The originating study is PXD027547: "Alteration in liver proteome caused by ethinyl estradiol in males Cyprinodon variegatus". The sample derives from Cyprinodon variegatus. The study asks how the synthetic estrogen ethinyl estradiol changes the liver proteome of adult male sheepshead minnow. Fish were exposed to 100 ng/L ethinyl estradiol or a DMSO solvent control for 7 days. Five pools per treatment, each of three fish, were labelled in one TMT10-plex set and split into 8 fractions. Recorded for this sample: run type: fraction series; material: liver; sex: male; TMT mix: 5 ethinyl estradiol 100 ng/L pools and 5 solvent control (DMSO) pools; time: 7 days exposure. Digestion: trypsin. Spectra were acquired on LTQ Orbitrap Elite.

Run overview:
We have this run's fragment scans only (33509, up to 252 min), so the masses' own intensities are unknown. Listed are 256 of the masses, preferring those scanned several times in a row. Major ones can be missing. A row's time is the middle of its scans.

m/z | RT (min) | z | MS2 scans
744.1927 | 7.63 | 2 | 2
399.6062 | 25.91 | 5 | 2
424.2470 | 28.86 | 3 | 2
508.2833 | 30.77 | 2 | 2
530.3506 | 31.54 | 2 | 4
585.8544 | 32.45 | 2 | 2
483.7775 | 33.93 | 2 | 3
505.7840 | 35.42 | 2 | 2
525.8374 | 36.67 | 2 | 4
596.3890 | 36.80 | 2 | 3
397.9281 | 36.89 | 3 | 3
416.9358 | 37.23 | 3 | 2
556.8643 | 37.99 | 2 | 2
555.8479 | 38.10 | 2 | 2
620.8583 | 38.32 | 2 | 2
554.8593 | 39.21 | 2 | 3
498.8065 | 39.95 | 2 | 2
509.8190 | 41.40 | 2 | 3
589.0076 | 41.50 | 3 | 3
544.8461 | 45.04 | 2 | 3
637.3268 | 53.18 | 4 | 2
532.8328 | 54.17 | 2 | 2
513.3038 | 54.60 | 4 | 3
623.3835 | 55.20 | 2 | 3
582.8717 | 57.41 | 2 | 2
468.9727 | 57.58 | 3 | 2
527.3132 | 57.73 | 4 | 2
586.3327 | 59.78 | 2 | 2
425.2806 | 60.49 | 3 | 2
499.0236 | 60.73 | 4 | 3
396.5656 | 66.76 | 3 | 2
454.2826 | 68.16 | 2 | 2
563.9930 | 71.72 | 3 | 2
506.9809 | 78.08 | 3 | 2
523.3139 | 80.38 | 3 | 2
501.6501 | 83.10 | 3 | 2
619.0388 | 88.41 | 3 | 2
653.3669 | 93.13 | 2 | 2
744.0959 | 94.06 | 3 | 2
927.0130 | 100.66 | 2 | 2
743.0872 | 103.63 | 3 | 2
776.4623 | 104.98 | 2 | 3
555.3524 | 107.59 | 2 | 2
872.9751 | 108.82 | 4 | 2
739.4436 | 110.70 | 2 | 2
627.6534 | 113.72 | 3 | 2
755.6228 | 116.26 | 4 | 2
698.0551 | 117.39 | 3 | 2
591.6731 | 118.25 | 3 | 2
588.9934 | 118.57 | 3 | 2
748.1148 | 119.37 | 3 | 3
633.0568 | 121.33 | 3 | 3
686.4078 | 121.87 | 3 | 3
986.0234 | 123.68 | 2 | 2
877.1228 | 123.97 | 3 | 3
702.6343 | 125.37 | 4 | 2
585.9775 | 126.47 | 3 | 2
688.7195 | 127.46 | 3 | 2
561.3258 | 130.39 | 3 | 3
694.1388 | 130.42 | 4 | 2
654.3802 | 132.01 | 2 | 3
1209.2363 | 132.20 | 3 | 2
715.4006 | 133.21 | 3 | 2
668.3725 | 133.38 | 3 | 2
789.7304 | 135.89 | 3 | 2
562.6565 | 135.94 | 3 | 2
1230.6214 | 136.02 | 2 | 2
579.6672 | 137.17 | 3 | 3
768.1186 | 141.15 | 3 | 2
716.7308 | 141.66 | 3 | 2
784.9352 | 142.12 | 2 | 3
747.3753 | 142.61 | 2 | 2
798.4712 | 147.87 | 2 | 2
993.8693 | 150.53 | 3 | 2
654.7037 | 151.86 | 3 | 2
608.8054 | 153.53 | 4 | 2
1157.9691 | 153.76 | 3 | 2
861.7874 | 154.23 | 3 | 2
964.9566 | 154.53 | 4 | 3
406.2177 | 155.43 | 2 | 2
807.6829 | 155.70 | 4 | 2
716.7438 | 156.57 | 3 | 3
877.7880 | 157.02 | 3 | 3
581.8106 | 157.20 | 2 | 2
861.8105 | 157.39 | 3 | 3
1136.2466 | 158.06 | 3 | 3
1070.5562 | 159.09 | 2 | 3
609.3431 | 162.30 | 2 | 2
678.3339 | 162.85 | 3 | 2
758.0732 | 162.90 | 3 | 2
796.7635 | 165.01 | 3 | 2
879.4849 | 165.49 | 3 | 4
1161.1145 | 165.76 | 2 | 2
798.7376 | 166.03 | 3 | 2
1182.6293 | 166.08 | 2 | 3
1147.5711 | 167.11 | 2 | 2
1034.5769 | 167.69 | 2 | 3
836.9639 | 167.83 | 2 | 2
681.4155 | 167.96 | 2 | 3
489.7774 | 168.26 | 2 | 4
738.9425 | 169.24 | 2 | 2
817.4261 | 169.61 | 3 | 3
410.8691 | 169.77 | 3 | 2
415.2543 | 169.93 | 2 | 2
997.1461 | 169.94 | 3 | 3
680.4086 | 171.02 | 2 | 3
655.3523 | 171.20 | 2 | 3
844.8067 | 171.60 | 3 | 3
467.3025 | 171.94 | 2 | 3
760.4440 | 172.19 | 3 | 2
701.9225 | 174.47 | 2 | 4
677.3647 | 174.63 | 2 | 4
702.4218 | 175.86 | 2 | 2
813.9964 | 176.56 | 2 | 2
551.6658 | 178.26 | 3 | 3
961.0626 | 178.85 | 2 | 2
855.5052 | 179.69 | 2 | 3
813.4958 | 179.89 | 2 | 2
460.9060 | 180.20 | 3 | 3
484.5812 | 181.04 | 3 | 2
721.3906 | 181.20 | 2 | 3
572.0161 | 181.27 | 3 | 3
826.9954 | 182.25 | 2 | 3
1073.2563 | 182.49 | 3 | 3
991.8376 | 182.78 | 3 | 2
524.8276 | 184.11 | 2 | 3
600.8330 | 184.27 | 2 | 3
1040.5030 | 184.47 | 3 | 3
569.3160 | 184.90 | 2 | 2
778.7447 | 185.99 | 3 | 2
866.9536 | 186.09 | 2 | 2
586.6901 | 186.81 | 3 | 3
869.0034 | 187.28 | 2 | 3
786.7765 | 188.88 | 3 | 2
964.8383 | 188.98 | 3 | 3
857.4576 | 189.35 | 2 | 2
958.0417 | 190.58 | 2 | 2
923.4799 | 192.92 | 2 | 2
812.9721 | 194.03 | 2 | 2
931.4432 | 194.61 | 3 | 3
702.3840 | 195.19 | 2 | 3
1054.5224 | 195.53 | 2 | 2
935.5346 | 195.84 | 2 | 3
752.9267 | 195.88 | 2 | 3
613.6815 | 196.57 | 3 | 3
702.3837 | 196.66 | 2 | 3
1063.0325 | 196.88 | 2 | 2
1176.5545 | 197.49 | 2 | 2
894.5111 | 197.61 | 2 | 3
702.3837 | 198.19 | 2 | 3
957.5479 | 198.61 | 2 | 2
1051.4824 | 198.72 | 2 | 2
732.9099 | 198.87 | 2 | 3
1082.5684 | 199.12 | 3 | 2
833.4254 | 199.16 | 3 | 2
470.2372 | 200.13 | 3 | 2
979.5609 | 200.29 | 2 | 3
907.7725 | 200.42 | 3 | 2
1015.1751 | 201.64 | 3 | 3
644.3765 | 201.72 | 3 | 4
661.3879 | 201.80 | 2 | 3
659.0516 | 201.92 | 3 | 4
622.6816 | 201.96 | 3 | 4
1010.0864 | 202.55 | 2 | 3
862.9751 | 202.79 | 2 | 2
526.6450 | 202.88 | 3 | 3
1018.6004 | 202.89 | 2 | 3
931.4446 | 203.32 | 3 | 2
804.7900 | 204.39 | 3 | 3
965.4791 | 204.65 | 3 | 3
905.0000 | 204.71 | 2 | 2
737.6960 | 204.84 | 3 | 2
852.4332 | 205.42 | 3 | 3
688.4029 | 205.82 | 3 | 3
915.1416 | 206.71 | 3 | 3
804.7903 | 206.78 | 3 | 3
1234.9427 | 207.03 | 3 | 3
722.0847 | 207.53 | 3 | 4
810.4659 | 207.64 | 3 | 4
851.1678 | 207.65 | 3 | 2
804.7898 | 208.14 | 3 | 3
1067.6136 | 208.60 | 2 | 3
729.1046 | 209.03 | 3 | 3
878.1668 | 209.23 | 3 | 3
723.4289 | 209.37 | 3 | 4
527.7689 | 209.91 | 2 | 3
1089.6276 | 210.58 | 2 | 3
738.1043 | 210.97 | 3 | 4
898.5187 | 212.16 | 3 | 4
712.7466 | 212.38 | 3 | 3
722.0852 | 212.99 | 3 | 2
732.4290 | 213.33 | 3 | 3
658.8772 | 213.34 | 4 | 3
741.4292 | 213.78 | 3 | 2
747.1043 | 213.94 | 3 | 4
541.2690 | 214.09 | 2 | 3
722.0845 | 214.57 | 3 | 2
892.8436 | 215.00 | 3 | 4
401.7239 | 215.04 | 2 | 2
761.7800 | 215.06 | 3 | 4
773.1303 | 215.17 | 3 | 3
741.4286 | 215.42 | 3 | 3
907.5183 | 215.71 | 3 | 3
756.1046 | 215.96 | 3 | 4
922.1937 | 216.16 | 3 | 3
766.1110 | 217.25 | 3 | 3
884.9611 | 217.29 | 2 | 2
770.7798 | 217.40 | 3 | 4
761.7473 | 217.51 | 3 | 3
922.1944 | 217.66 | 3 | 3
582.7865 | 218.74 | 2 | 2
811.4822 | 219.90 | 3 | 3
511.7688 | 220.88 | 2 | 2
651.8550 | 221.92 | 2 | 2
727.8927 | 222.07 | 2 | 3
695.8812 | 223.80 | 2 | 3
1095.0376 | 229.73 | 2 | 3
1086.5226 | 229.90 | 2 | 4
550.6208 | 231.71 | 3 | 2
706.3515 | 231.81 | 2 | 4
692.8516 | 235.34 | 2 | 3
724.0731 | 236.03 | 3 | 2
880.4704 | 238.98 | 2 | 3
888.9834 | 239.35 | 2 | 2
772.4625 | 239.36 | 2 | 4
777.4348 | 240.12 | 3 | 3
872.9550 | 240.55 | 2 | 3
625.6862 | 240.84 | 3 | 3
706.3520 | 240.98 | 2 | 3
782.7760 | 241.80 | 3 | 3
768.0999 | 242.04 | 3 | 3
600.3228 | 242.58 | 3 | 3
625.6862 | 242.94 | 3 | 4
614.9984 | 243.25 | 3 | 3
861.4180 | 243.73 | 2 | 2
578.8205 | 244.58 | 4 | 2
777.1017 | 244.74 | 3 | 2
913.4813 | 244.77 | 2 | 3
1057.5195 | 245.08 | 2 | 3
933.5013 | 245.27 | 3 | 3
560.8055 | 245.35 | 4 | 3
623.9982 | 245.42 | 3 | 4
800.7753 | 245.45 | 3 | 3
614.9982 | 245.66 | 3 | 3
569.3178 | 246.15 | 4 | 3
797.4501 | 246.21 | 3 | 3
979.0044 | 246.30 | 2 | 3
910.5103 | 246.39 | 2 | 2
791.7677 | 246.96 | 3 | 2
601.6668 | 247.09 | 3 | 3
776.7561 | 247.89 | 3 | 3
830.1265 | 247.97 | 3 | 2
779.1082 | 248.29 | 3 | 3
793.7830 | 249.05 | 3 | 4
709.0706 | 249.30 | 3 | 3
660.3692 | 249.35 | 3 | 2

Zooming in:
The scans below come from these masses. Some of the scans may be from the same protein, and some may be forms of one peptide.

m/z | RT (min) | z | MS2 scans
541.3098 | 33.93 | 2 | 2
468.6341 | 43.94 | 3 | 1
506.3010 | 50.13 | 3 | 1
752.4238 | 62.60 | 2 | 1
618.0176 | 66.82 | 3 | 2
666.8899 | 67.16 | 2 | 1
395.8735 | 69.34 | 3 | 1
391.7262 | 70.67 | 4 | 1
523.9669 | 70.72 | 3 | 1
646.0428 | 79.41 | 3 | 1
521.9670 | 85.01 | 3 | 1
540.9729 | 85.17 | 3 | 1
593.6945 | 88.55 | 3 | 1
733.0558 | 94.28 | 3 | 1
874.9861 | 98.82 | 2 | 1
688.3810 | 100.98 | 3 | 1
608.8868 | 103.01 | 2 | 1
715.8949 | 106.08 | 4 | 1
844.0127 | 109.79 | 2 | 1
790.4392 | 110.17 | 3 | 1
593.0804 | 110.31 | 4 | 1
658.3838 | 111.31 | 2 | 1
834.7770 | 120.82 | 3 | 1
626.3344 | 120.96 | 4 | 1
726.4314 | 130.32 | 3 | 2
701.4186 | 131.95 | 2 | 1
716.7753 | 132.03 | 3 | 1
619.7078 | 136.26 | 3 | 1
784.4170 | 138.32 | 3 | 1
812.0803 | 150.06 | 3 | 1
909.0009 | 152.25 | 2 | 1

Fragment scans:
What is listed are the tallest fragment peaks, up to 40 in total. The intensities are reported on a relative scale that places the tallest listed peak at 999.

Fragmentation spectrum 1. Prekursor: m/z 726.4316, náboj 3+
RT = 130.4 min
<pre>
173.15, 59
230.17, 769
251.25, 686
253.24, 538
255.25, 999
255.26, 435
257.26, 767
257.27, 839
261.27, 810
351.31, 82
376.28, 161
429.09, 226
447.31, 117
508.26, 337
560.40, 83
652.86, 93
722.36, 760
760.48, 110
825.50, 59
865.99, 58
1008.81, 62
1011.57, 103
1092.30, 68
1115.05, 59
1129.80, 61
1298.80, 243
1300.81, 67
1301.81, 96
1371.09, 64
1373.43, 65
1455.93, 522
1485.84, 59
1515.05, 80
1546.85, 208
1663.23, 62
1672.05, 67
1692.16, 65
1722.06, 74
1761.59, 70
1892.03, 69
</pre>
Assignments: 230.17 is cleaved tag, 722.36 is b4, 1455.93 is y9, 508.26 is b2, 1546.85 is b9, 376.28 is y1, 447.31 is y2, 760.48 is y5, 652.86 is b7^2, 560.40 is y3, 825.50 is internal PQK(tmt)LE, 865.99 is b11^2
Proposed peptide: (tmt)-YDVDPQK(tmt)LEALAK(tmt) [firm]
Source protein: Selenoprotein M (A0A3Q2DJB0)

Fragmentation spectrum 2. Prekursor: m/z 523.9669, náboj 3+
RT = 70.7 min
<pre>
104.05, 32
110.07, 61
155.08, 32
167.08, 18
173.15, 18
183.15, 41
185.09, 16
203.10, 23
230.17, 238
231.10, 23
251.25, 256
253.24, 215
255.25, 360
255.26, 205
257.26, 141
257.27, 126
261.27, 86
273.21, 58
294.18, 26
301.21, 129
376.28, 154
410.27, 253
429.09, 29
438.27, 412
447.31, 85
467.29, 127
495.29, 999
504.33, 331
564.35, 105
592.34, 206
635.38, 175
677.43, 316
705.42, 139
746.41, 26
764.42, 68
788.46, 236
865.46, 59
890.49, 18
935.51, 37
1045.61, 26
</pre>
Assignments: 495.29 is b3, 438.27 is b2, 504.33 is y3, 677.43 is a5, 410.27 is a2, 230.17 is cleaved tag, 788.46 is b6-H2O, 592.34 is b4, 635.38 is y4, 376.28 is y1, 705.42 is b5, 301.21 is b1, 467.29 is a3, 564.35 is a4, 447.31 is y2, 764.42 is y5, 110.07 is immonium H, 865.46 is y6, 273.21 is a1, 935.51 is b7, 104.05 is immonium M, 155.08 is internal GP, 746.41 is y5-H2O, 203.10 is internal TE-CO, 231.10 is internal TE
Proposed peptide: (tmt)-AHGPLTEMGAK(tmt) [firm]
Source protein: Cytochrome P450 family 27 subfamily A member 3 (A0A3Q2EI31)

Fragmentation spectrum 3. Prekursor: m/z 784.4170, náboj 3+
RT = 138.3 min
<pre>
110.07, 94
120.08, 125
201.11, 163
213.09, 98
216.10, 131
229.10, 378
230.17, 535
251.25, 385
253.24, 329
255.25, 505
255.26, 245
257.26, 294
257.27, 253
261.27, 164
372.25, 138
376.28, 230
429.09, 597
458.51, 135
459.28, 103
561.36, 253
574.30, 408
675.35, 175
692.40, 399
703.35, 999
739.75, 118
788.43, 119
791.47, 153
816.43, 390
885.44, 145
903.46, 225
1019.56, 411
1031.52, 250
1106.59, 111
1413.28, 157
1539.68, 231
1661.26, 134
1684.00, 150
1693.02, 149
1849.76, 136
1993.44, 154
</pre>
Assignments: 703.35 is b5, 230.17 is cleaved tag, 1019.56 is y7, 574.30 is b4, 692.40 is y4, 816.43 is b6, 229.10 is internal PM, 561.36 is y3, 1031.52 is b8, 376.28 is y1, 903.46 is b7, 675.35 is a5, 201.11 is internal PM-CO, 791.47 is y5, 885.44 is b7-H2O, 372.25 is b2, 216.10 is internal SQ, 788.43 is a6, 1106.59 is y8, 459.28 is b3
Proposed peptide: (tmt)-AASDELSQTISPMVMNAK(tmt) [firm]
Source protein: Vinculin (A0A3Q2EI91)

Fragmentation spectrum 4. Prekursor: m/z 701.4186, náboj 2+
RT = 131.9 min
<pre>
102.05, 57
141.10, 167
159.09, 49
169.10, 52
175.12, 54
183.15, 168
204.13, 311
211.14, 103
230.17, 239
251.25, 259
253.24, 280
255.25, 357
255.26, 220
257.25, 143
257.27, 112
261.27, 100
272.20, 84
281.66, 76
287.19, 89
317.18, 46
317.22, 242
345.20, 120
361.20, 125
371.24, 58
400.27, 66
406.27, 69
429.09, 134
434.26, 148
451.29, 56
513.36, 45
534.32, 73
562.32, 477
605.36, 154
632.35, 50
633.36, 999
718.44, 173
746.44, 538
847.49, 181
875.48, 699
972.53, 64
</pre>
Assignments: none
Proposed peptide: none found

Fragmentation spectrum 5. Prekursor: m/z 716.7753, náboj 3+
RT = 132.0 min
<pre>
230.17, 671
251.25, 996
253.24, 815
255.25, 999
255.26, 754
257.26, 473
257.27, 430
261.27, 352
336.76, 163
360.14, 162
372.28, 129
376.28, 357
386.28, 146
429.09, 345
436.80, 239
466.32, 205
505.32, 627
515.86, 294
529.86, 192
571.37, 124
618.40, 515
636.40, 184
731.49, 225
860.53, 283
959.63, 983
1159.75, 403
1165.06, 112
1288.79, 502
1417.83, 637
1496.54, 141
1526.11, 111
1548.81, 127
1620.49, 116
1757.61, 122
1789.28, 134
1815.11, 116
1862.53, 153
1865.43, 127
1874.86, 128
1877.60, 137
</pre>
Assignments: 959.63 is b5, 230.17 is cleaved tag, 1417.83 is b9, 505.32 is y2, 618.40 is y3, 1288.79 is b8, 1159.75 is b7, 376.28 is y1, 860.53 is y5, 436.80 is b4^2, 731.49 is y4, 529.86 is b6^2, 360.14 is internal TEE, 386.28 is b3^2, 571.37 is b7-H2O^2
Proposed peptide: (tmt)-K(tmt)LATSVTEELLEK(tmt) [firm]
Source protein: Heterogeneous nuclear ribonucleoprotein R (A0A3Q2D9Q3)

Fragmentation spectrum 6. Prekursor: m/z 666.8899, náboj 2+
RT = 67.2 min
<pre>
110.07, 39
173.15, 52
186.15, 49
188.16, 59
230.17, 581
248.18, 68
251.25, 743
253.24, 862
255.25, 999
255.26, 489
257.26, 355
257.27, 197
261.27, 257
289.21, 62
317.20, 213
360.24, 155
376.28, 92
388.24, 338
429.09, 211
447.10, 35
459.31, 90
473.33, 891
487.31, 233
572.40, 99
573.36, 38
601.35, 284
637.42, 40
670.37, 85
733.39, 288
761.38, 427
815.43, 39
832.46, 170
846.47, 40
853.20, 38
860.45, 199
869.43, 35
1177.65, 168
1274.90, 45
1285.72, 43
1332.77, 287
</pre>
Assignments: 473.33 is y2, 230.17 is cleaved tag, 761.38 is b5, 388.24 is b2, 733.39 is a5, 1332.77 is p, 601.35 is b4, 487.31 is b3, 317.20 is b1, 860.45 is b6, 832.46 is a6, 360.24 is a2, 572.40 is y3, 376.28 is y1, 459.31 is a3, 289.21 is a1, 846.47 is y5, 573.36 is a4
Proposed peptide: (tmt)-SAVNC(cam)VPK(tmt) [firm]
Source protein: Phosphoglucomutase 1 (A0A3Q2CA10)

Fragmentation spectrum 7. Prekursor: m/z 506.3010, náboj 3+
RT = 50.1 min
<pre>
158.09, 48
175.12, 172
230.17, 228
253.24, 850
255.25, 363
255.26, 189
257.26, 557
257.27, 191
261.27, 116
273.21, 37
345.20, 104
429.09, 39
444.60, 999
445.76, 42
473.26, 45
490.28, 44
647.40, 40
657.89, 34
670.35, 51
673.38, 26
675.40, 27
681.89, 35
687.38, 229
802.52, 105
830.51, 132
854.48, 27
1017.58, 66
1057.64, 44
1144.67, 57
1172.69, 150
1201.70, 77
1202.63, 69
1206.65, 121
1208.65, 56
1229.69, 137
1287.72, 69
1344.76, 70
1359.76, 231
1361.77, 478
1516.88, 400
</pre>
Assignments: 1516.88 is p, 687.38 is y7, 230.17 is cleaved tag, 175.12 is y1, 1229.69 is b8, 830.51 is b3, 802.52 is a3, 345.20 is b1, 1201.70 is a8, 670.35 is y7-NH3, 158.09 is y1-NH3, 473.26 is b2
Proposed peptide: (tmt)-DQK(tmt)PGTSGLR [firm]
Source protein: Phosphoglucomutase 1 (A0A3Q2CA10)

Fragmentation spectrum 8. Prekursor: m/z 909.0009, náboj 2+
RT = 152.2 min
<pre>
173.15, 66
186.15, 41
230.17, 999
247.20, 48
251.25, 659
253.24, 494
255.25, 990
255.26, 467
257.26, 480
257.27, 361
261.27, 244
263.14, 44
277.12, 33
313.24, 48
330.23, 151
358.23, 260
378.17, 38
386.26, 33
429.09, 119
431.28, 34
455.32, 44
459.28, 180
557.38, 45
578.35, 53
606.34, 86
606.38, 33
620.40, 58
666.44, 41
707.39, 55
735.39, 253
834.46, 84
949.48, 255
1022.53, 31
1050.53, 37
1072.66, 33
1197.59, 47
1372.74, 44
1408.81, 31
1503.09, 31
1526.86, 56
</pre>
Assignments: 230.17 is cleaved tag, 358.23 is b1, 949.48 is b6, 735.39 is b4, 459.28 is b2, 330.23 is a1, 606.34 is b3, 834.46 is b5, 620.40 is y3, 707.39 is a4, 578.35 is a3, 1197.59 is b8, 263.14 is y2, 378.17 is internal TFE, 1050.53 is b7, 431.28 is a2, 606.38 is internal TFK(tmt), 1022.53 is a7
Proposed peptide: (tmt)-QTFEVDTFK(tmt)PF [firm]
Source protein: Phosphoglucomutase 1 (A0A3Q2CA10)

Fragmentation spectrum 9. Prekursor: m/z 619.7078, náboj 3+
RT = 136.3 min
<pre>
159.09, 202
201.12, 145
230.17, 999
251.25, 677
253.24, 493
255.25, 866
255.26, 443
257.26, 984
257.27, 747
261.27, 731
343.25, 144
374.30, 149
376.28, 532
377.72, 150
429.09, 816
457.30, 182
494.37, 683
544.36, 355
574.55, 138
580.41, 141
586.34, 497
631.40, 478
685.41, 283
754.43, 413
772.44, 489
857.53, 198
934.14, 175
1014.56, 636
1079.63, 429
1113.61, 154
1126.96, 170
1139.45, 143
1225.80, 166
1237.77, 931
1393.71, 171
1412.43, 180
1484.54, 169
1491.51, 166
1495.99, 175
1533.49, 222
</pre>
Assignments: 230.17 is cleaved tag, 1014.56 is b7, 376.28 is y1, 586.34 is b3, 772.44 is b5, 631.40 is y4, 754.43 is b5-H2O, 544.36 is y3, 685.41 is b4, 457.30 is b2, 343.25 is b1
Proposed peptide: (tmt)-LNEVSIEVISPAK(tmt) [firm]
Source protein: trypsin (A0A3Q2CK81)

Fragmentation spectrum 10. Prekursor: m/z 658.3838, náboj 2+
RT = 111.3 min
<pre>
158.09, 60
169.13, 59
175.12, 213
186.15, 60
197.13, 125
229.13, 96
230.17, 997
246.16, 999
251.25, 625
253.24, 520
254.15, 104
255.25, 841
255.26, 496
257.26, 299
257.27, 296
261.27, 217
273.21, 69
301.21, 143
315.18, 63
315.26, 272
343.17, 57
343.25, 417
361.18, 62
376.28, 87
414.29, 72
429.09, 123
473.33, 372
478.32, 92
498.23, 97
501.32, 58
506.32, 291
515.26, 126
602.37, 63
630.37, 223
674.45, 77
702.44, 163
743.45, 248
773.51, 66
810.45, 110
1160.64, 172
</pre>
Assignments: 246.16 is y2, 230.17 is cleaved tag, 343.25 is b1, 506.32 is b2, 315.26 is a1, 175.12 is y1, 702.44 is b4, 515.26 is y5, 810.45 is y8, 254.15 is internal VPG, 498.23 is y5-NH3, 229.13 is y2-NH3, 478.32 is a2, 674.45 is a4, 361.18 is y3, 158.09 is y1-NH3, 343.17 is y3-H2O
Proposed peptide: (tmt)-LYPVVPGN(deam)AR [firm]
Source protein: Cytochrome P450 family 27 subfamily A member 3 (A0A3Q2EI31)

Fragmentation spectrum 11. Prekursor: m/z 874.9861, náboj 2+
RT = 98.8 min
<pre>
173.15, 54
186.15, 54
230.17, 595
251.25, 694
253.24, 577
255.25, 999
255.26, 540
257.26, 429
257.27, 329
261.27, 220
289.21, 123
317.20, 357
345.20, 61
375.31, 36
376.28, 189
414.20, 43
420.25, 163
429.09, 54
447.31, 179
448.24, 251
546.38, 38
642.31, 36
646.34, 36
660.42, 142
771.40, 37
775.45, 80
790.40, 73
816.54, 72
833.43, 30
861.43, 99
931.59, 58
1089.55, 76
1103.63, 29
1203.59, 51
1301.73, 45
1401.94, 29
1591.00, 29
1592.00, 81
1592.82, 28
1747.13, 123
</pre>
Assignments: 230.17 is cleaved tag, 317.20 is b1, 448.24 is b2, 376.28 is y1, 447.31 is y2, 420.25 is a2, 660.42 is y4, 289.21 is a1, 861.43 is b7, 775.45 is y5, 1089.55 is b9, 790.40 is b6, 1203.59 is b10, 1301.73 is y11, 414.20 is internal ALDN, 546.38 is y3, 646.34 is b4, 833.43 is a7, 1103.63 is y9
Proposed peptide: (tmt)-SMPTSGALDNVAK(tmt) [firm]
Source protein: Phosphoglucomutase 1 (A0A3Q2CA10)

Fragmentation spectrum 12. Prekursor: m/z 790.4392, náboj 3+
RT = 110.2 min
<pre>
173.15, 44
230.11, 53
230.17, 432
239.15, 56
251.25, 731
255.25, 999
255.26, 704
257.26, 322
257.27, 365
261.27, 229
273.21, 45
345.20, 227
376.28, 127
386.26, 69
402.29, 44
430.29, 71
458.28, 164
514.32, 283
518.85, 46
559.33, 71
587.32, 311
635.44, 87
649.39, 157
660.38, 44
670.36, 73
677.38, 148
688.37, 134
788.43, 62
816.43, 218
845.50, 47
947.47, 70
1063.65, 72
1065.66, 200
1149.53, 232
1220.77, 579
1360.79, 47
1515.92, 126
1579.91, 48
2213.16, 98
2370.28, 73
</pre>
Assignments: 1220.77 is y7, 230.17 is cleaved tag, 587.32 is b3, 1149.53 is b8, 345.20 is b1, 816.43 is b5, 458.28 is b2, 688.37 is b4, 376.28 is y1, 670.36 is b4-H2O, 559.33 is a3, 430.29 is a2, 947.47 is b6, 788.43 is a5, 845.50 is internal PSFVGK(tmt), 518.85 is y5^2, 660.38 is a4
Proposed peptide: (tmt)-DLETQMSDPSFVGK(tmt)K(tmt) [firm]
Source protein: Phosphoglucomutase 1 (A0A3Q2CA10)

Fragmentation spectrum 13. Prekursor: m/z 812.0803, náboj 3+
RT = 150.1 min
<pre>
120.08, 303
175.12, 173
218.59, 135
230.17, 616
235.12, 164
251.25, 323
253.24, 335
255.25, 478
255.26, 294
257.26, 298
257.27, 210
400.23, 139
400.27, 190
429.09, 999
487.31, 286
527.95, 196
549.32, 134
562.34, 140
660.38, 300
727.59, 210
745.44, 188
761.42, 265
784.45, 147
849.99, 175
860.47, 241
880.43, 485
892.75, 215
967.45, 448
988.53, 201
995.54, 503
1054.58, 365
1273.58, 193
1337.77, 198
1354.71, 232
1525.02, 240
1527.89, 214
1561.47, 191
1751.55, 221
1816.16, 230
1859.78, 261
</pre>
Assignments: 230.17 is cleaved tag, 995.54 is y8, 880.43 is b6, 967.45 is b7, 120.08 is immonium F, 660.38 is y5, 487.31 is b3, 761.42 is y6, 1354.71 is y11, 400.27 is b2, 175.12 is y1, 400.23 is y3
Proposed peptide: (tmt)-AVSYDDSIFPDPHTFLPQR [firm]
Source protein: Cytochrome P450 family 27 subfamily A member 3 (A0A3Q2EI31)

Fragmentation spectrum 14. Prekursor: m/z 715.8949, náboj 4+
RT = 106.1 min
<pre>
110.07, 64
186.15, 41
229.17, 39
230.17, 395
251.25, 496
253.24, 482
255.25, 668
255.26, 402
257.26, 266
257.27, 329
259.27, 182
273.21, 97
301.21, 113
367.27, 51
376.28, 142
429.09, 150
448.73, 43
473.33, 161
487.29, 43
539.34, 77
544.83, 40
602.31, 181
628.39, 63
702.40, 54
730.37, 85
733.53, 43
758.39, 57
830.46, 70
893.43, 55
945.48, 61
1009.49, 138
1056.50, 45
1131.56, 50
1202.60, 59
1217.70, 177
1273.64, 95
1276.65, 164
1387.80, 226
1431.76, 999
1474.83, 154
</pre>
Assignments: 230.17 is cleaved tag, 1387.80 is b8, 1217.70 is b6, 473.33 is y2, 1474.83 is b9, 376.28 is y1, 544.83 is b5^2
Proposed peptide: (tmt)-K(tmt)IVC(cam)EELGSPAN(deam)SAVNC(cam)VPK(tmt) [tentative]; else (tmt)-K(tmt)IVC(cam)EELGSPANSAVN(deam)C(cam)VPK(tmt) [speculative]
Source protein: Phosphoglucomutase 1 (A0A3Q2CA10), if the peptide is right

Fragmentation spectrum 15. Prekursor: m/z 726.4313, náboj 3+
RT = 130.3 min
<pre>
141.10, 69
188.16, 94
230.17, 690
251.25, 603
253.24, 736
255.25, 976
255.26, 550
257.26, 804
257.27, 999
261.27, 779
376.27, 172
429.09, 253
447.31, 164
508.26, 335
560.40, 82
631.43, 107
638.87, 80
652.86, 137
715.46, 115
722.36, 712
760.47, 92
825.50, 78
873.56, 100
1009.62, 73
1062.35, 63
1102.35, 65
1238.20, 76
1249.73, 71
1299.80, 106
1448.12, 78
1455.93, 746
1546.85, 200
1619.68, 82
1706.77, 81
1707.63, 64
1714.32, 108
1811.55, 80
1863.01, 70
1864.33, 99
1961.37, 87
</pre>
The same precursor as scan 1 and at about the same time. Shared peaks include scan 1's b4, b7^2, b9, y1, y2, y3, y5 and y9.
Assignments: 1455.93 is y9, 722.36 is b4, 230.17 is cleaved tag, 508.26 is b2, 1546.85 is b9, 376.27 is y1, 447.31 is y2, 652.86 is b7^2, 631.43 is y4, 873.56 is y6, 760.47 is y5, 560.40 is y3, 825.50 is internal PQK(tmt)LE
Proposed peptide: (tmt)-YDVDPQK(tmt)LEALAK(tmt) [firm]
Source protein: Selenoprotein M (A0A3Q2DJB0)

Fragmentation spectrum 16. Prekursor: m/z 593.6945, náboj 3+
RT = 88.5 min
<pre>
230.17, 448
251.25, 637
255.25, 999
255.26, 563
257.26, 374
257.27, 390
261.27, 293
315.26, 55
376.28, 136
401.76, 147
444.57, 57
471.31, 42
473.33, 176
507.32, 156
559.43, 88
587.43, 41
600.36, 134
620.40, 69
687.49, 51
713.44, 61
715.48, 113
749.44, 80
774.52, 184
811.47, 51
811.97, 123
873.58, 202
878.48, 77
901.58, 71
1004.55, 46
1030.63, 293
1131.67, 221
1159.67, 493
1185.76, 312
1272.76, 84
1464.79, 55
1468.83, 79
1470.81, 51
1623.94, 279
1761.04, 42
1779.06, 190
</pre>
Assignments: 1159.67 is b6, 230.17 is cleaved tag, 1030.63 is b5, 1779.06 is p, 774.52 is a3, 507.32 is y2, 401.76 is b3^2, 376.28 is y1, 715.48 is b2, 559.43 is a1, 1272.76 is b7, 749.44 is y4, 878.48 is y5, 901.58 is b4, 620.40 is y3, 687.49 is a2, 587.43 is b1
Proposed peptide: (tmt)-K(tmt)QSVEEIMK(tmt) [firm]
Source protein: Phosphoglucomutase 1 (A0A3Q2CA10)

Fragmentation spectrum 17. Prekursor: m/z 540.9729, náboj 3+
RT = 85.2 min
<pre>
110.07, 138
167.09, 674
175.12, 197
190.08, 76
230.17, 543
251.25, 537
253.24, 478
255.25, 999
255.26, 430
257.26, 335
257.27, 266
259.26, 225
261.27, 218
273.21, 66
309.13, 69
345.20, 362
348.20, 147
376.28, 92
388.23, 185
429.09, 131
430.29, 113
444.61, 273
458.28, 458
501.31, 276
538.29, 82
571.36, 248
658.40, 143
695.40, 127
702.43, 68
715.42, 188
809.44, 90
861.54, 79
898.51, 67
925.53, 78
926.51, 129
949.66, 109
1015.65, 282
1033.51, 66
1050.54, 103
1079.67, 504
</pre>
Assignments: 230.17 is cleaved tag, 458.28 is b2, 345.20 is b1, 501.31 is y4, 571.36 is b3, 175.12 is y1, 715.42 is b5, 388.23 is y3, 348.20 is y5^2, 658.40 is b4, 110.07 is immonium H, 926.51 is b7, 695.40 is y5, 430.29 is a2, 1050.54 is y9, 809.44 is y6, 898.51 is a7, 1033.51 is y9-NH3
Proposed peptide: (tmt)-DLLSGPNH(cam)INVR [good]
Source protein: Phosphoglucomutase 1 (A0A3Q2CA10)

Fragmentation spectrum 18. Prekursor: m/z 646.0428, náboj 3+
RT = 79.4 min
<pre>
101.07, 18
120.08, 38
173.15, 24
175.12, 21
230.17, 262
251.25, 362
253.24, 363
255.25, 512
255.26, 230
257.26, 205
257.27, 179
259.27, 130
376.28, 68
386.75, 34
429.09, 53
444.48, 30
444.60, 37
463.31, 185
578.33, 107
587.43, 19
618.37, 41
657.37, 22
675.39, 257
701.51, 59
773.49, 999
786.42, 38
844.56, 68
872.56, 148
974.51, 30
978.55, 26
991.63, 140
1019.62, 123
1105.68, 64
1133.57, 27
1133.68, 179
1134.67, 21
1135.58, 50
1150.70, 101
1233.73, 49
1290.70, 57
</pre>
Assignments: 773.49 is b3, 230.17 is cleaved tag, 675.39 is y4, 463.31 is y2, 1133.68 is b6, 872.56 is b4, 991.63 is a5, 1019.62 is b5, 578.33 is y3, 844.56 is a4, 376.28 is y1, 1105.68 is a6, 120.08 is immonium F, 786.42 is y5-NH3, 657.37 is y4-H2O, 587.43 is b1, 101.07 is immonium Q
Proposed peptide: (tmt)-K(tmt)ADVFNQPDSK(tmt) [firm]
Source protein: Heterogeneous nuclear ribonucleoprotein R (A0A3Q2D9Q3)

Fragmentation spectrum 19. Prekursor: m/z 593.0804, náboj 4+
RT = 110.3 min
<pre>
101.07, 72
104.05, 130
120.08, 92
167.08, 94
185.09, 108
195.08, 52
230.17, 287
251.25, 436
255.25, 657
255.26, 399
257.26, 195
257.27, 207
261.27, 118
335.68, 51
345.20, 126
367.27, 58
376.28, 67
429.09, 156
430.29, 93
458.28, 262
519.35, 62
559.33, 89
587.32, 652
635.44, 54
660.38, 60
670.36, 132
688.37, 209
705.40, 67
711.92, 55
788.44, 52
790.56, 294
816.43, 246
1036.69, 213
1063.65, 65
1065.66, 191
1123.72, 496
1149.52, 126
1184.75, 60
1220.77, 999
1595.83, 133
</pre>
Same neutral mass as scan 12, in a different charge state and at about the same time. Recurring here: that scan's b1, b2, b3, b4, b5, b8, y1 and y7.
Assignments: 1220.77 is y7, 587.32 is b3, 1123.72 is y6, 790.56 is y3, 230.17 is cleaved tag, 458.28 is b2, 816.43 is b5, 1036.69 is y5, 688.37 is b4, 670.36 is b4-H2O, 104.05 is immonium M, 345.20 is b1, 1149.52 is b8, 185.09 is internal PS, 167.08 is internal PS-H2O, 430.29 is a2, 120.08 is immonium F, 559.33 is a3, 101.07 is immonium Q, 376.28 is y1, 660.38 is a4, 367.27 is y2^2, 711.92 is y9^2, 788.44 is a5
Proposed peptide: (tmt)-DLETQMSDPSFVGK(tmt)K(tmt) [firm]
Source protein: Phosphoglucomutase 1 (A0A3Q2CA10)

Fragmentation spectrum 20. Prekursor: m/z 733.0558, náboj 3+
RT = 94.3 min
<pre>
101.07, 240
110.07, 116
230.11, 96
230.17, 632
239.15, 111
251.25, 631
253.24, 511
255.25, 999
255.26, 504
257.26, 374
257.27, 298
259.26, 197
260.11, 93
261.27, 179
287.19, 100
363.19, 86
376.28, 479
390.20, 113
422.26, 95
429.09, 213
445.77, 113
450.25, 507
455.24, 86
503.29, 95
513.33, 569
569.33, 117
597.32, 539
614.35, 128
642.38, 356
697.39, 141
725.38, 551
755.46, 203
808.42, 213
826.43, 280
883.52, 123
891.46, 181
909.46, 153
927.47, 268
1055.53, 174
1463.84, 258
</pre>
Assignments: 230.17 is cleaved tag, 513.33 is y2, 725.38 is b4, 597.32 is b3, 450.25 is b2, 376.28 is y1, 642.38 is y3, 826.43 is b5, 927.47 is b6, 101.07 is immonium Q, 808.42 is b5-H2O, 755.46 is y4, 1055.53 is b7, 909.46 is b6-H2O, 697.39 is a4, 883.52 is y5, 569.33 is a3, 110.07 is immonium H, 287.19 is b1, 230.11 is internal QT, 422.26 is a2, 260.11 is internal QM
Proposed peptide: (tmt)-GYFQTTQQMQIEHK(tmt) [firm]
Source protein: Cytochrome P450 family 27 subfamily A member 3 (A0A3Q2EI31)

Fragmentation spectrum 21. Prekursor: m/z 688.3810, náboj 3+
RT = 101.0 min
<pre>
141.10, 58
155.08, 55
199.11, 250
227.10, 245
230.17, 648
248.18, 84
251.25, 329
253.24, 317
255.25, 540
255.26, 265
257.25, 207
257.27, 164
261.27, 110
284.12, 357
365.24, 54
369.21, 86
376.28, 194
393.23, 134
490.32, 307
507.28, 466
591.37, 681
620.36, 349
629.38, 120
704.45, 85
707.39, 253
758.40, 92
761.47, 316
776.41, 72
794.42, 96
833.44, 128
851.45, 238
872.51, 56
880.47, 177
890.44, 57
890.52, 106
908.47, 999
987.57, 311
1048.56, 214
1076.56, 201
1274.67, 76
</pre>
Assignments: 908.47 is b7, 591.37 is y3, 230.17 is cleaved tag, 507.28 is b2, 284.12 is internal PEG, 620.36 is b3, 761.47 is y5, 987.57 is y7, 490.32 is y2, 707.39 is b4, 199.11 is internal PE-CO, 227.10 is internal PE, 851.45 is b6, 1048.56 is a9, 1076.56 is b9, 376.28 is y1, 880.47 is a7, 393.23 is b1, 833.44 is b6-H2O, 890.52 is y6, 794.42 is b5, 704.45 is y4, 776.41 is b5-H2O, 872.51 is y6-H2O, 155.08 is internal GP, 365.24 is a1
Proposed peptide: (tmt)-YNISSGGPAPEGITNK(tmt) [firm]
Source protein: Phosphoglucomutase 1 (A0A3Q2CA10)

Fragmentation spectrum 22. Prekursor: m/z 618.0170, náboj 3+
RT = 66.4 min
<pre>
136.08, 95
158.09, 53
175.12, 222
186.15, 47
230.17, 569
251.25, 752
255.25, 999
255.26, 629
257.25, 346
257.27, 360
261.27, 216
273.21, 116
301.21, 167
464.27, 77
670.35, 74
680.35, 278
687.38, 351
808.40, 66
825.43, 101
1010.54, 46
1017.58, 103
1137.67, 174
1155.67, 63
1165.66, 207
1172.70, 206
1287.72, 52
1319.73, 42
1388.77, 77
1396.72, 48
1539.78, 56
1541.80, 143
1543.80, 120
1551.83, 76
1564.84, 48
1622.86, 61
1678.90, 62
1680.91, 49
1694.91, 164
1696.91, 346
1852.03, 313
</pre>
Against scan 7, the neutral mass is about 335.15 Da heavier. The peaks in common include that scan's y1 and y7. Shifted by that mass: that scan's b1 to 680.35 (b4 here), b2 to 808.40 (b5 here), b3 to 1165.66 (b6 here), b8 to 1564.84 (b11 here).
Assignments: 230.17 is cleaved tag, 687.38 is y7, 1852.03 is p, 680.35 is b4, 175.12 is y1, 1165.66 is b6, 1172.70 is y9, 1137.67 is a6, 301.21 is b1, 273.21 is a1, 136.08 is immonium Y, 464.27 is b2, 1388.77 is y11, 1551.83 is y12, 670.35 is y7-NH3, 808.40 is b5, 1155.67 is y9-NH3, 158.09 is y1-NH3, 1287.72 is y10, 1564.84 is b11, 1319.73 is b8
Proposed peptide: (tmt)-AYTDQK(tmt)PGTSGLR [firm]
Source protein: Phosphoglucomutase 1 (A0A3Q2CA10)

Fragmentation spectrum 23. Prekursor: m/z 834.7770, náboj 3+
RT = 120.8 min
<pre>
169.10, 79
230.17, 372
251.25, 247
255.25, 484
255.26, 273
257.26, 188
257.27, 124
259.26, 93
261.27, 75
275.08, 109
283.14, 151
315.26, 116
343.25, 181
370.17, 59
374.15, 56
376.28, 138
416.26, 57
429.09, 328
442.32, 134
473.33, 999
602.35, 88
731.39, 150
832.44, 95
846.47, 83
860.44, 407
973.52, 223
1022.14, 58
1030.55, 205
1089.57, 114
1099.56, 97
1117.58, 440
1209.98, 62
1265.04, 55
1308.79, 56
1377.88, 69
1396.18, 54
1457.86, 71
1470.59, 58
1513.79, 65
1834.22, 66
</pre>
Relative to scan 6, the neutral mass is about 1169.54 Da heavier. The peaks in common include that scan's y1, y2 and y5.
Assignments: 473.33 is y2, 1117.58 is b8, 860.44 is b5, 230.17 is cleaved tag, 973.52 is b6, 1030.55 is b7, 343.25 is b1, 283.14 is internal PAN, 731.39 is b4, 376.28 is y1, 442.32 is b2, 315.26 is a1, 275.08 is internal NC(cam), 1099.56 is b8-H2O, 832.44 is a5, 602.35 is b3, 846.47 is y5, 169.10 is internal PA, 370.17 is internal SPAN, 374.15 is internal VNC(cam)
Proposed peptide: (tmt)-IVC(cam)EELGSPANSAVNC(cam)VPK(tmt) [firm]
Source protein: Phosphoglucomutase 1 (A0A3Q2CA10)

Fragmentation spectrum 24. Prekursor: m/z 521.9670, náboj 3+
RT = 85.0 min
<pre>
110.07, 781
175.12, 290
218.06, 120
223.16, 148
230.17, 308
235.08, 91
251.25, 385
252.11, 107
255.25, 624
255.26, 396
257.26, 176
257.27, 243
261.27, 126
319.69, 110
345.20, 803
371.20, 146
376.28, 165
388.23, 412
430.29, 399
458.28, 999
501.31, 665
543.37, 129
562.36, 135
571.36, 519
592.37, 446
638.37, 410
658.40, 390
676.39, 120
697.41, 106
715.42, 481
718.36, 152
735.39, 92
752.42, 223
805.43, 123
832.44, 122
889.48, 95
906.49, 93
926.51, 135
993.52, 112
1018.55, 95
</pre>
Compared with scan 17, the neutral mass is about 57.02 Da lighter. The peaks in common include that scan's b2, b3, b4, b5, b7, y1, y3 and y4. Shifted by that mass, divided by the ion's charge: scan 17's y5 to 638.37, y5^2 to 319.69, y6 to 752.42, y9 to 993.52.
Assignments: 458.28 is b2, 345.20 is b1, 110.07 is immonium H, 501.31 is y4, 571.36 is b3, 715.42 is b5, 388.23 is y3, 638.37 is y5, 430.29 is a2, 658.40 is b4, 230.17 is cleaved tag, 175.12 is y1, 752.42 is y6, 371.20 is y3-NH3, 926.51 is b7, 543.37 is a3, 832.44 is y7-NH3, 993.52 is y9, 319.69 is y5^2, 252.11 is internal NH, 697.41 is b5-H2O, 906.49 is y8, 735.39 is y6-NH3
Proposed peptide: (tmt)-DLLSGPNHINVR [firm]
Source protein: Phosphoglucomutase 1 (A0A3Q2CA10)

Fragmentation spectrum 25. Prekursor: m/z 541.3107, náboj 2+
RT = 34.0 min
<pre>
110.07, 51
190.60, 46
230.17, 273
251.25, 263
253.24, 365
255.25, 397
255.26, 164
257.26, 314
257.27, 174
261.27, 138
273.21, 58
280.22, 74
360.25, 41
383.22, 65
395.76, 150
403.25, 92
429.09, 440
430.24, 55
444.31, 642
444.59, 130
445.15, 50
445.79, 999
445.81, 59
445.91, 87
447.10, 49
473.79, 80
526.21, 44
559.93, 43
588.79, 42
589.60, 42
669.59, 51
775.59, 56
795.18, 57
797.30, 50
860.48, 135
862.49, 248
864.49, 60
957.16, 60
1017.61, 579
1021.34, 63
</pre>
Assignments: none
Proposed peptide: none found

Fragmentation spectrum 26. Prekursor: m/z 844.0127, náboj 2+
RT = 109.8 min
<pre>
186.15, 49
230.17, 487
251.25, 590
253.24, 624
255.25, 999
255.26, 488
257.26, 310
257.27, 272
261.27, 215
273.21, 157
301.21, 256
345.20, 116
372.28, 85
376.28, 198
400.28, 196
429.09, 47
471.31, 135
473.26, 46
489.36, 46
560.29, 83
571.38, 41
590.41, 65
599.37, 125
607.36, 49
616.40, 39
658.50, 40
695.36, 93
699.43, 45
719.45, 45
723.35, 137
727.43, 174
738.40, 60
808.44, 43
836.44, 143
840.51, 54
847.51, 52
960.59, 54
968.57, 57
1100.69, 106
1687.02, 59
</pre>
Assignments: 230.17 is cleaved tag, 301.21 is b1, 376.28 is y1, 400.28 is b2, 727.43 is b5, 273.21 is a1, 471.31 is b3, 599.37 is b4, 372.28 is a2, 590.41 is y3, 1687.02 is p, 968.57 is b7, 840.51 is b6, 960.59 is y6, 847.51 is y5, 489.36 is y2, 699.43 is a5, 719.45 is y4, 571.38 is a4
Proposed peptide: (tmt)-AVAQQLQETLK(tmt) [firm]
Source protein: Vinculin (A0A3Q2EI91)

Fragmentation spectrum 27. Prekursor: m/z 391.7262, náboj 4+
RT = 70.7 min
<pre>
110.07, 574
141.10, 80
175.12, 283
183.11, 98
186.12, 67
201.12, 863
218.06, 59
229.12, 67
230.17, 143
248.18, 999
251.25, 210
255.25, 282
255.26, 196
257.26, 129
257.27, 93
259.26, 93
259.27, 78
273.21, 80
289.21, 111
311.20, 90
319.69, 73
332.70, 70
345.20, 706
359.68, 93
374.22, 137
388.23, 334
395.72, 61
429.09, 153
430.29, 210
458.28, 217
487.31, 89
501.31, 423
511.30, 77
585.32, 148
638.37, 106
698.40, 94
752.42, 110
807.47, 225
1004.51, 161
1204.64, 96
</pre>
Same neutral mass as scan 24, in a different charge state, but 14 min earlier. Recurring here: scan 24's b1, b2, y1, y3, y4, y5, y5^2 and y6.
Assignments: 345.20 is b1, 110.07 is immonium H, 501.31 is y4, 388.23 is y3, 175.12 is y1, 458.28 is b2, 430.29 is a2, 230.17 is cleaved tag, 752.42 is y6, 638.37 is y5, 319.69 is y5^2
Proposed peptide: (tmt)-DLLSGPNHINVR [firm]
Source protein: Phosphoglucomutase 1 (A0A3Q2CA10)

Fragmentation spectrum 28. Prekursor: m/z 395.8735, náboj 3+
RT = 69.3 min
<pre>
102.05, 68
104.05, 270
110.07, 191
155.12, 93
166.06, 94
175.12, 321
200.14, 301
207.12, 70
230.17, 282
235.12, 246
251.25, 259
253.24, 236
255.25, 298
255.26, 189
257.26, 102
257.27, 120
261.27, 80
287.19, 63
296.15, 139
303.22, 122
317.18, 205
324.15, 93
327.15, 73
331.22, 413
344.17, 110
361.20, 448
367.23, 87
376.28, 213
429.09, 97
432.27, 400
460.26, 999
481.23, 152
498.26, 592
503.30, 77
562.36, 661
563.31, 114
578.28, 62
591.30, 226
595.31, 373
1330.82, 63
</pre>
Assignments: 460.26 is b2, 498.26 is y3, 361.20 is y2, 331.22 is b1, 432.27 is a2, 595.31 is y4, 175.12 is y1, 230.17 is cleaved tag, 104.05 is immonium M, 235.12 is internal PH, 591.30 is b3, 110.07 is immonium H, 481.23 is y3-NH3, 296.15 is internal HW-CO, 303.22 is a1, 563.31 is a3, 344.17 is y2-NH3, 324.15 is internal HW, 207.12 is internal PH-CO, 102.05 is immonium E, 578.28 is y4-NH3
Proposed peptide: (tmt)-TEMPHWR [firm]
Source protein: Cytochrome P450 family 27 subfamily A member 3 (A0A3Q2EI31)

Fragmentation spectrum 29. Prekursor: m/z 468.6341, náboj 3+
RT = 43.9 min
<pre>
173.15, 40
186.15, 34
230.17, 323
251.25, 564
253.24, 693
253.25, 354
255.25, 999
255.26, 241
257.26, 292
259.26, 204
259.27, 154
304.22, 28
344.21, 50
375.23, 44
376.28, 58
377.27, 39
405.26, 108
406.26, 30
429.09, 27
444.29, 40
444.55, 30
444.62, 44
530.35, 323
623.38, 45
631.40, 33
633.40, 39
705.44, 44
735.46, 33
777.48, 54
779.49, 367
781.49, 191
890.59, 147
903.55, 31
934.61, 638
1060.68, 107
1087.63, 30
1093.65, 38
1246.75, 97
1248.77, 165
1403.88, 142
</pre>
Assignments: none
Proposed peptide: unassigned

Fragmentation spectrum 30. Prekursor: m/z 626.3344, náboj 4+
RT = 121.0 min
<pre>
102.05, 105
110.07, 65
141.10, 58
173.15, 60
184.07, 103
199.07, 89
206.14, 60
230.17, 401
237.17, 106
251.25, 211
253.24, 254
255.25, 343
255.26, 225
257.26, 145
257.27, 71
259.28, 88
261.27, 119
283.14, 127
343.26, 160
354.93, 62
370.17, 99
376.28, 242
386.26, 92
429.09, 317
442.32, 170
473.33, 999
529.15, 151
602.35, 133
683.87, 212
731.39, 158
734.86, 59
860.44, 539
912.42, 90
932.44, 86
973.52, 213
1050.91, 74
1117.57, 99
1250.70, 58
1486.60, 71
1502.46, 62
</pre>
Same neutral mass as scan 23, in a different charge state and at about the same time. Shared peaks include scan 23's b2, b3, b4, b5, b6, b8, y1 and y2.
Assignments: 473.33 is y2, 860.44 is b5, 230.17 is cleaved tag, 376.28 is y1, 973.52 is b6, 442.32 is b2, 343.26 is b1, 731.39 is b4, 602.35 is b3, 283.14 is internal PAN, 237.17 is y2^2, 102.05 is immonium E, 370.17 is internal SPAN, 1117.57 is b8
Proposed peptide: (tmt)-IVC(cam)EELGSPANSAVNC(cam)VPK(tmt) [firm]
Source protein: Phosphoglucomutase 1 (A0A3Q2CA10)

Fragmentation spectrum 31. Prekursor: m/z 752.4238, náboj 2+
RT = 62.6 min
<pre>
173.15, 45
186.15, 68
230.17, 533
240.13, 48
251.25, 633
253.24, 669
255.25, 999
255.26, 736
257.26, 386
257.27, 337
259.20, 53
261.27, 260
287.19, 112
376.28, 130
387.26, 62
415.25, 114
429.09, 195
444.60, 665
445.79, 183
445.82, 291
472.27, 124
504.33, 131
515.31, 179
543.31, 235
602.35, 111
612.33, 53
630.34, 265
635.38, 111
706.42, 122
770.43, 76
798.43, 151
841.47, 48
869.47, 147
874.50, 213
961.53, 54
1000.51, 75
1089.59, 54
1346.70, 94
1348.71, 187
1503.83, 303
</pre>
Assignments: 230.17 is cleaved tag, 1503.83 is p, 630.34 is b5, 543.31 is b4, 874.50 is y6, 515.31 is a4, 798.43 is b7, 869.47 is b8, 504.33 is y2, 376.28 is y1, 472.27 is b3, 706.42 is y4, 415.25 is b2, 287.19 is b1, 602.35 is a5, 635.38 is y3, 770.43 is a7, 1000.51 is b9, 387.26 is a2, 961.53 is y7, 1089.59 is y9, 612.33 is b5-H2O, 259.20 is a1, 240.13 is internal PAA, 841.47 is a8
Proposed peptide: (tmt)-GQGASPAAMQK(tmt) [firm]
Source protein: Vinculin (A0A3Q2EI91)

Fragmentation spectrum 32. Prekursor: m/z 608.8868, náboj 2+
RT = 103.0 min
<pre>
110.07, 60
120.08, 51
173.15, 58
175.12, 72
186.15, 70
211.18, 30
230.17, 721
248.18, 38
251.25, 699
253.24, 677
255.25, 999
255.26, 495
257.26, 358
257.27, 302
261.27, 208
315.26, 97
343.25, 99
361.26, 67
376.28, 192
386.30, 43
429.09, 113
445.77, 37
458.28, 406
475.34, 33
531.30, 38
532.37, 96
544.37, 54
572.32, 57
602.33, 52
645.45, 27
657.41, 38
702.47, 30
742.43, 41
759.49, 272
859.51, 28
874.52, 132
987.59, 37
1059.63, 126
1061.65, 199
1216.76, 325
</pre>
Assignments: 230.17 is cleaved tag, 458.28 is b2, 1216.76 is p, 759.49 is y5, 376.28 is y1, 874.52 is y6, 343.25 is b1, 315.26 is a1, 532.37 is y3, 572.32 is b3, 742.43 is b5, 475.34 is y2, 645.45 is y4
Proposed peptide: (tmt)-LDNLGVK(tmt) [firm]
Source protein: Sacsin molecular chaperone (A0A3Q2DZS4)

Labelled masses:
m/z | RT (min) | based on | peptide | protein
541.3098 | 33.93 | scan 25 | no label | -
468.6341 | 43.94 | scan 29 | no label | -
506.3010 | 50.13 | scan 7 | (tmt)-DQK(tmt)PGTSGLR | Phosphoglucomutase 1 (A0A3Q2CA10)
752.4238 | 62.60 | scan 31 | (tmt)-GQGASPAAMQK(tmt) | Vinculin (A0A3Q2EI91)
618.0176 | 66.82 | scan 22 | (tmt)-AYTDQK(tmt)PGTSGLR | Phosphoglucomutase 1 (A0A3Q2CA10)
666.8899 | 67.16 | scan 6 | (tmt)-SAVNC(cam)VPK(tmt) | Phosphoglucomutase 1 (A0A3Q2CA10)
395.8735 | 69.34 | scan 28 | (tmt)-TEMPHWR | Cytochrome P450 family 27 subfamily A member 3 (A0A3Q2EI31)
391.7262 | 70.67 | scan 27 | (tmt)-DLLSGPNHINVR | Phosphoglucomutase 1 (A0A3Q2CA10)
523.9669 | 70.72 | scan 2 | (tmt)-AHGPLTEMGAK(tmt) | Cytochrome P450 family 27 subfamily A member 3 (A0A3Q2EI31)
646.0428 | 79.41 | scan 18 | (tmt)-K(tmt)ADVFNQPDSK(tmt) | Heterogeneous nuclear ribonucleoprotein R (A0A3Q2D9Q3)
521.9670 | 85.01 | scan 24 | (tmt)-DLLSGPNHINVR | Phosphoglucomutase 1 (A0A3Q2CA10)
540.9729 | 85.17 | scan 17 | (tmt)-DLLSGPNH(cam)INVR | Phosphoglucomutase 1 (A0A3Q2CA10)
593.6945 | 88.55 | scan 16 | (tmt)-K(tmt)QSVEEIMK(tmt) | Phosphoglucomutase 1 (A0A3Q2CA10)
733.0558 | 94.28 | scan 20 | (tmt)-GYFQTTQQMQIEHK(tmt) | Cytochrome P450 family 27 subfamily A member 3 (A0A3Q2EI31)
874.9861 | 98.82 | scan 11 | (tmt)-SMPTSGALDNVAK(tmt) | Phosphoglucomutase 1 (A0A3Q2CA10)
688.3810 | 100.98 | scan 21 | (tmt)-YNISSGGPAPEGITNK(tmt) | Phosphoglucomutase 1 (A0A3Q2CA10)
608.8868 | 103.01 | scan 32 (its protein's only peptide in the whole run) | (tmt)-LDNLGVK(tmt) | Sacsin molecular chaperone (A0A3Q2DZS4) (rests on one peptide)
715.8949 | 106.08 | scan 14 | (tmt)-K(tmt)IVC(cam)EELGSPAN(deam)SAVNC(cam)VPK(tmt) (only a guess) | Phosphoglucomutase 1 (A0A3Q2CA10), if the peptide is right
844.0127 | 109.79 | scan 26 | (tmt)-AVAQQLQETLK(tmt) | Vinculin (A0A3Q2EI91)
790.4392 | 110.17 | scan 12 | (tmt)-DLETQMSDPSFVGK(tmt)K(tmt) | Phosphoglucomutase 1 (A0A3Q2CA10)
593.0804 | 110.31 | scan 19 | (tmt)-DLETQMSDPSFVGK(tmt)K(tmt) | Phosphoglucomutase 1 (A0A3Q2CA10)
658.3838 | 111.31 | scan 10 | (tmt)-LYPVVPGN(deam)AR | Cytochrome P450 family 27 subfamily A member 3 (A0A3Q2EI31)
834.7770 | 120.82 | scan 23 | (tmt)-IVC(cam)EELGSPANSAVNC(cam)VPK(tmt) | Phosphoglucomutase 1 (A0A3Q2CA10)
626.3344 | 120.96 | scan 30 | (tmt)-IVC(cam)EELGSPANSAVNC(cam)VPK(tmt) | Phosphoglucomutase 1 (A0A3Q2CA10)
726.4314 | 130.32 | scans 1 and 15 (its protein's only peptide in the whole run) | (tmt)-YDVDPQK(tmt)LEALAK(tmt) | Selenoprotein M (A0A3Q2DJB0) (rests on one peptide)
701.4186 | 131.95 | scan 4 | no label | -
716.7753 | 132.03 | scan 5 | (tmt)-K(tmt)LATSVTEELLEK(tmt) | Heterogeneous nuclear ribonucleoprotein R (A0A3Q2D9Q3)
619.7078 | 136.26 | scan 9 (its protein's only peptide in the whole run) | (tmt)-LNEVSIEVISPAK(tmt) | trypsin (A0A3Q2CK81) (rests on one peptide)
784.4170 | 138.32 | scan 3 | (tmt)-AASDELSQTISPMVMNAK(tmt) | Vinculin (A0A3Q2EI91)
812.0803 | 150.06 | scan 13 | (tmt)-AVSYDDSIFPDPHTFLPQR | Cytochrome P450 family 27 subfamily A member 3 (A0A3Q2EI31)
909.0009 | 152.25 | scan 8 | (tmt)-QTFEVDTFK(tmt)PF | Phosphoglucomutase 1 (A0A3Q2CA10)

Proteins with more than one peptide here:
- Scans 2, 10, 13, 20 and 28: 5 peptides of Cytochrome P450 family 27 subfamily A member 3 (A0A3Q2EI31). These scans cover residues 73-86, 125-131, 140-150, 390-399 and 425-443 of its 533 residues.
- Scans 3, 26 and 31: 3 peptides of Vinculin (A0A3Q2EI91). These scans cover residues 342-352, 571-581 and 785-802 of its 1066 residues.
- Scans 5 and 18: 2 peptides of Heterogeneous nuclear ribonucleoprotein R (A0A3Q2D9Q3). These scans cover residues 347-359 and 572-582 of its 631 residues.
- Scans 6, 7, 8, 11, 12, 16, 17, 19, 21, 22, 23, 24, 27 and 30: 10 peptides of Phosphoglucomutase 1 (A0A3Q2CA10). These scans cover residues 11-23, 131-146, 173-183, 209-220, 235-253, 333-345, 405-413 and 443-457 of its 561 residues. Scan 14 may belong here too.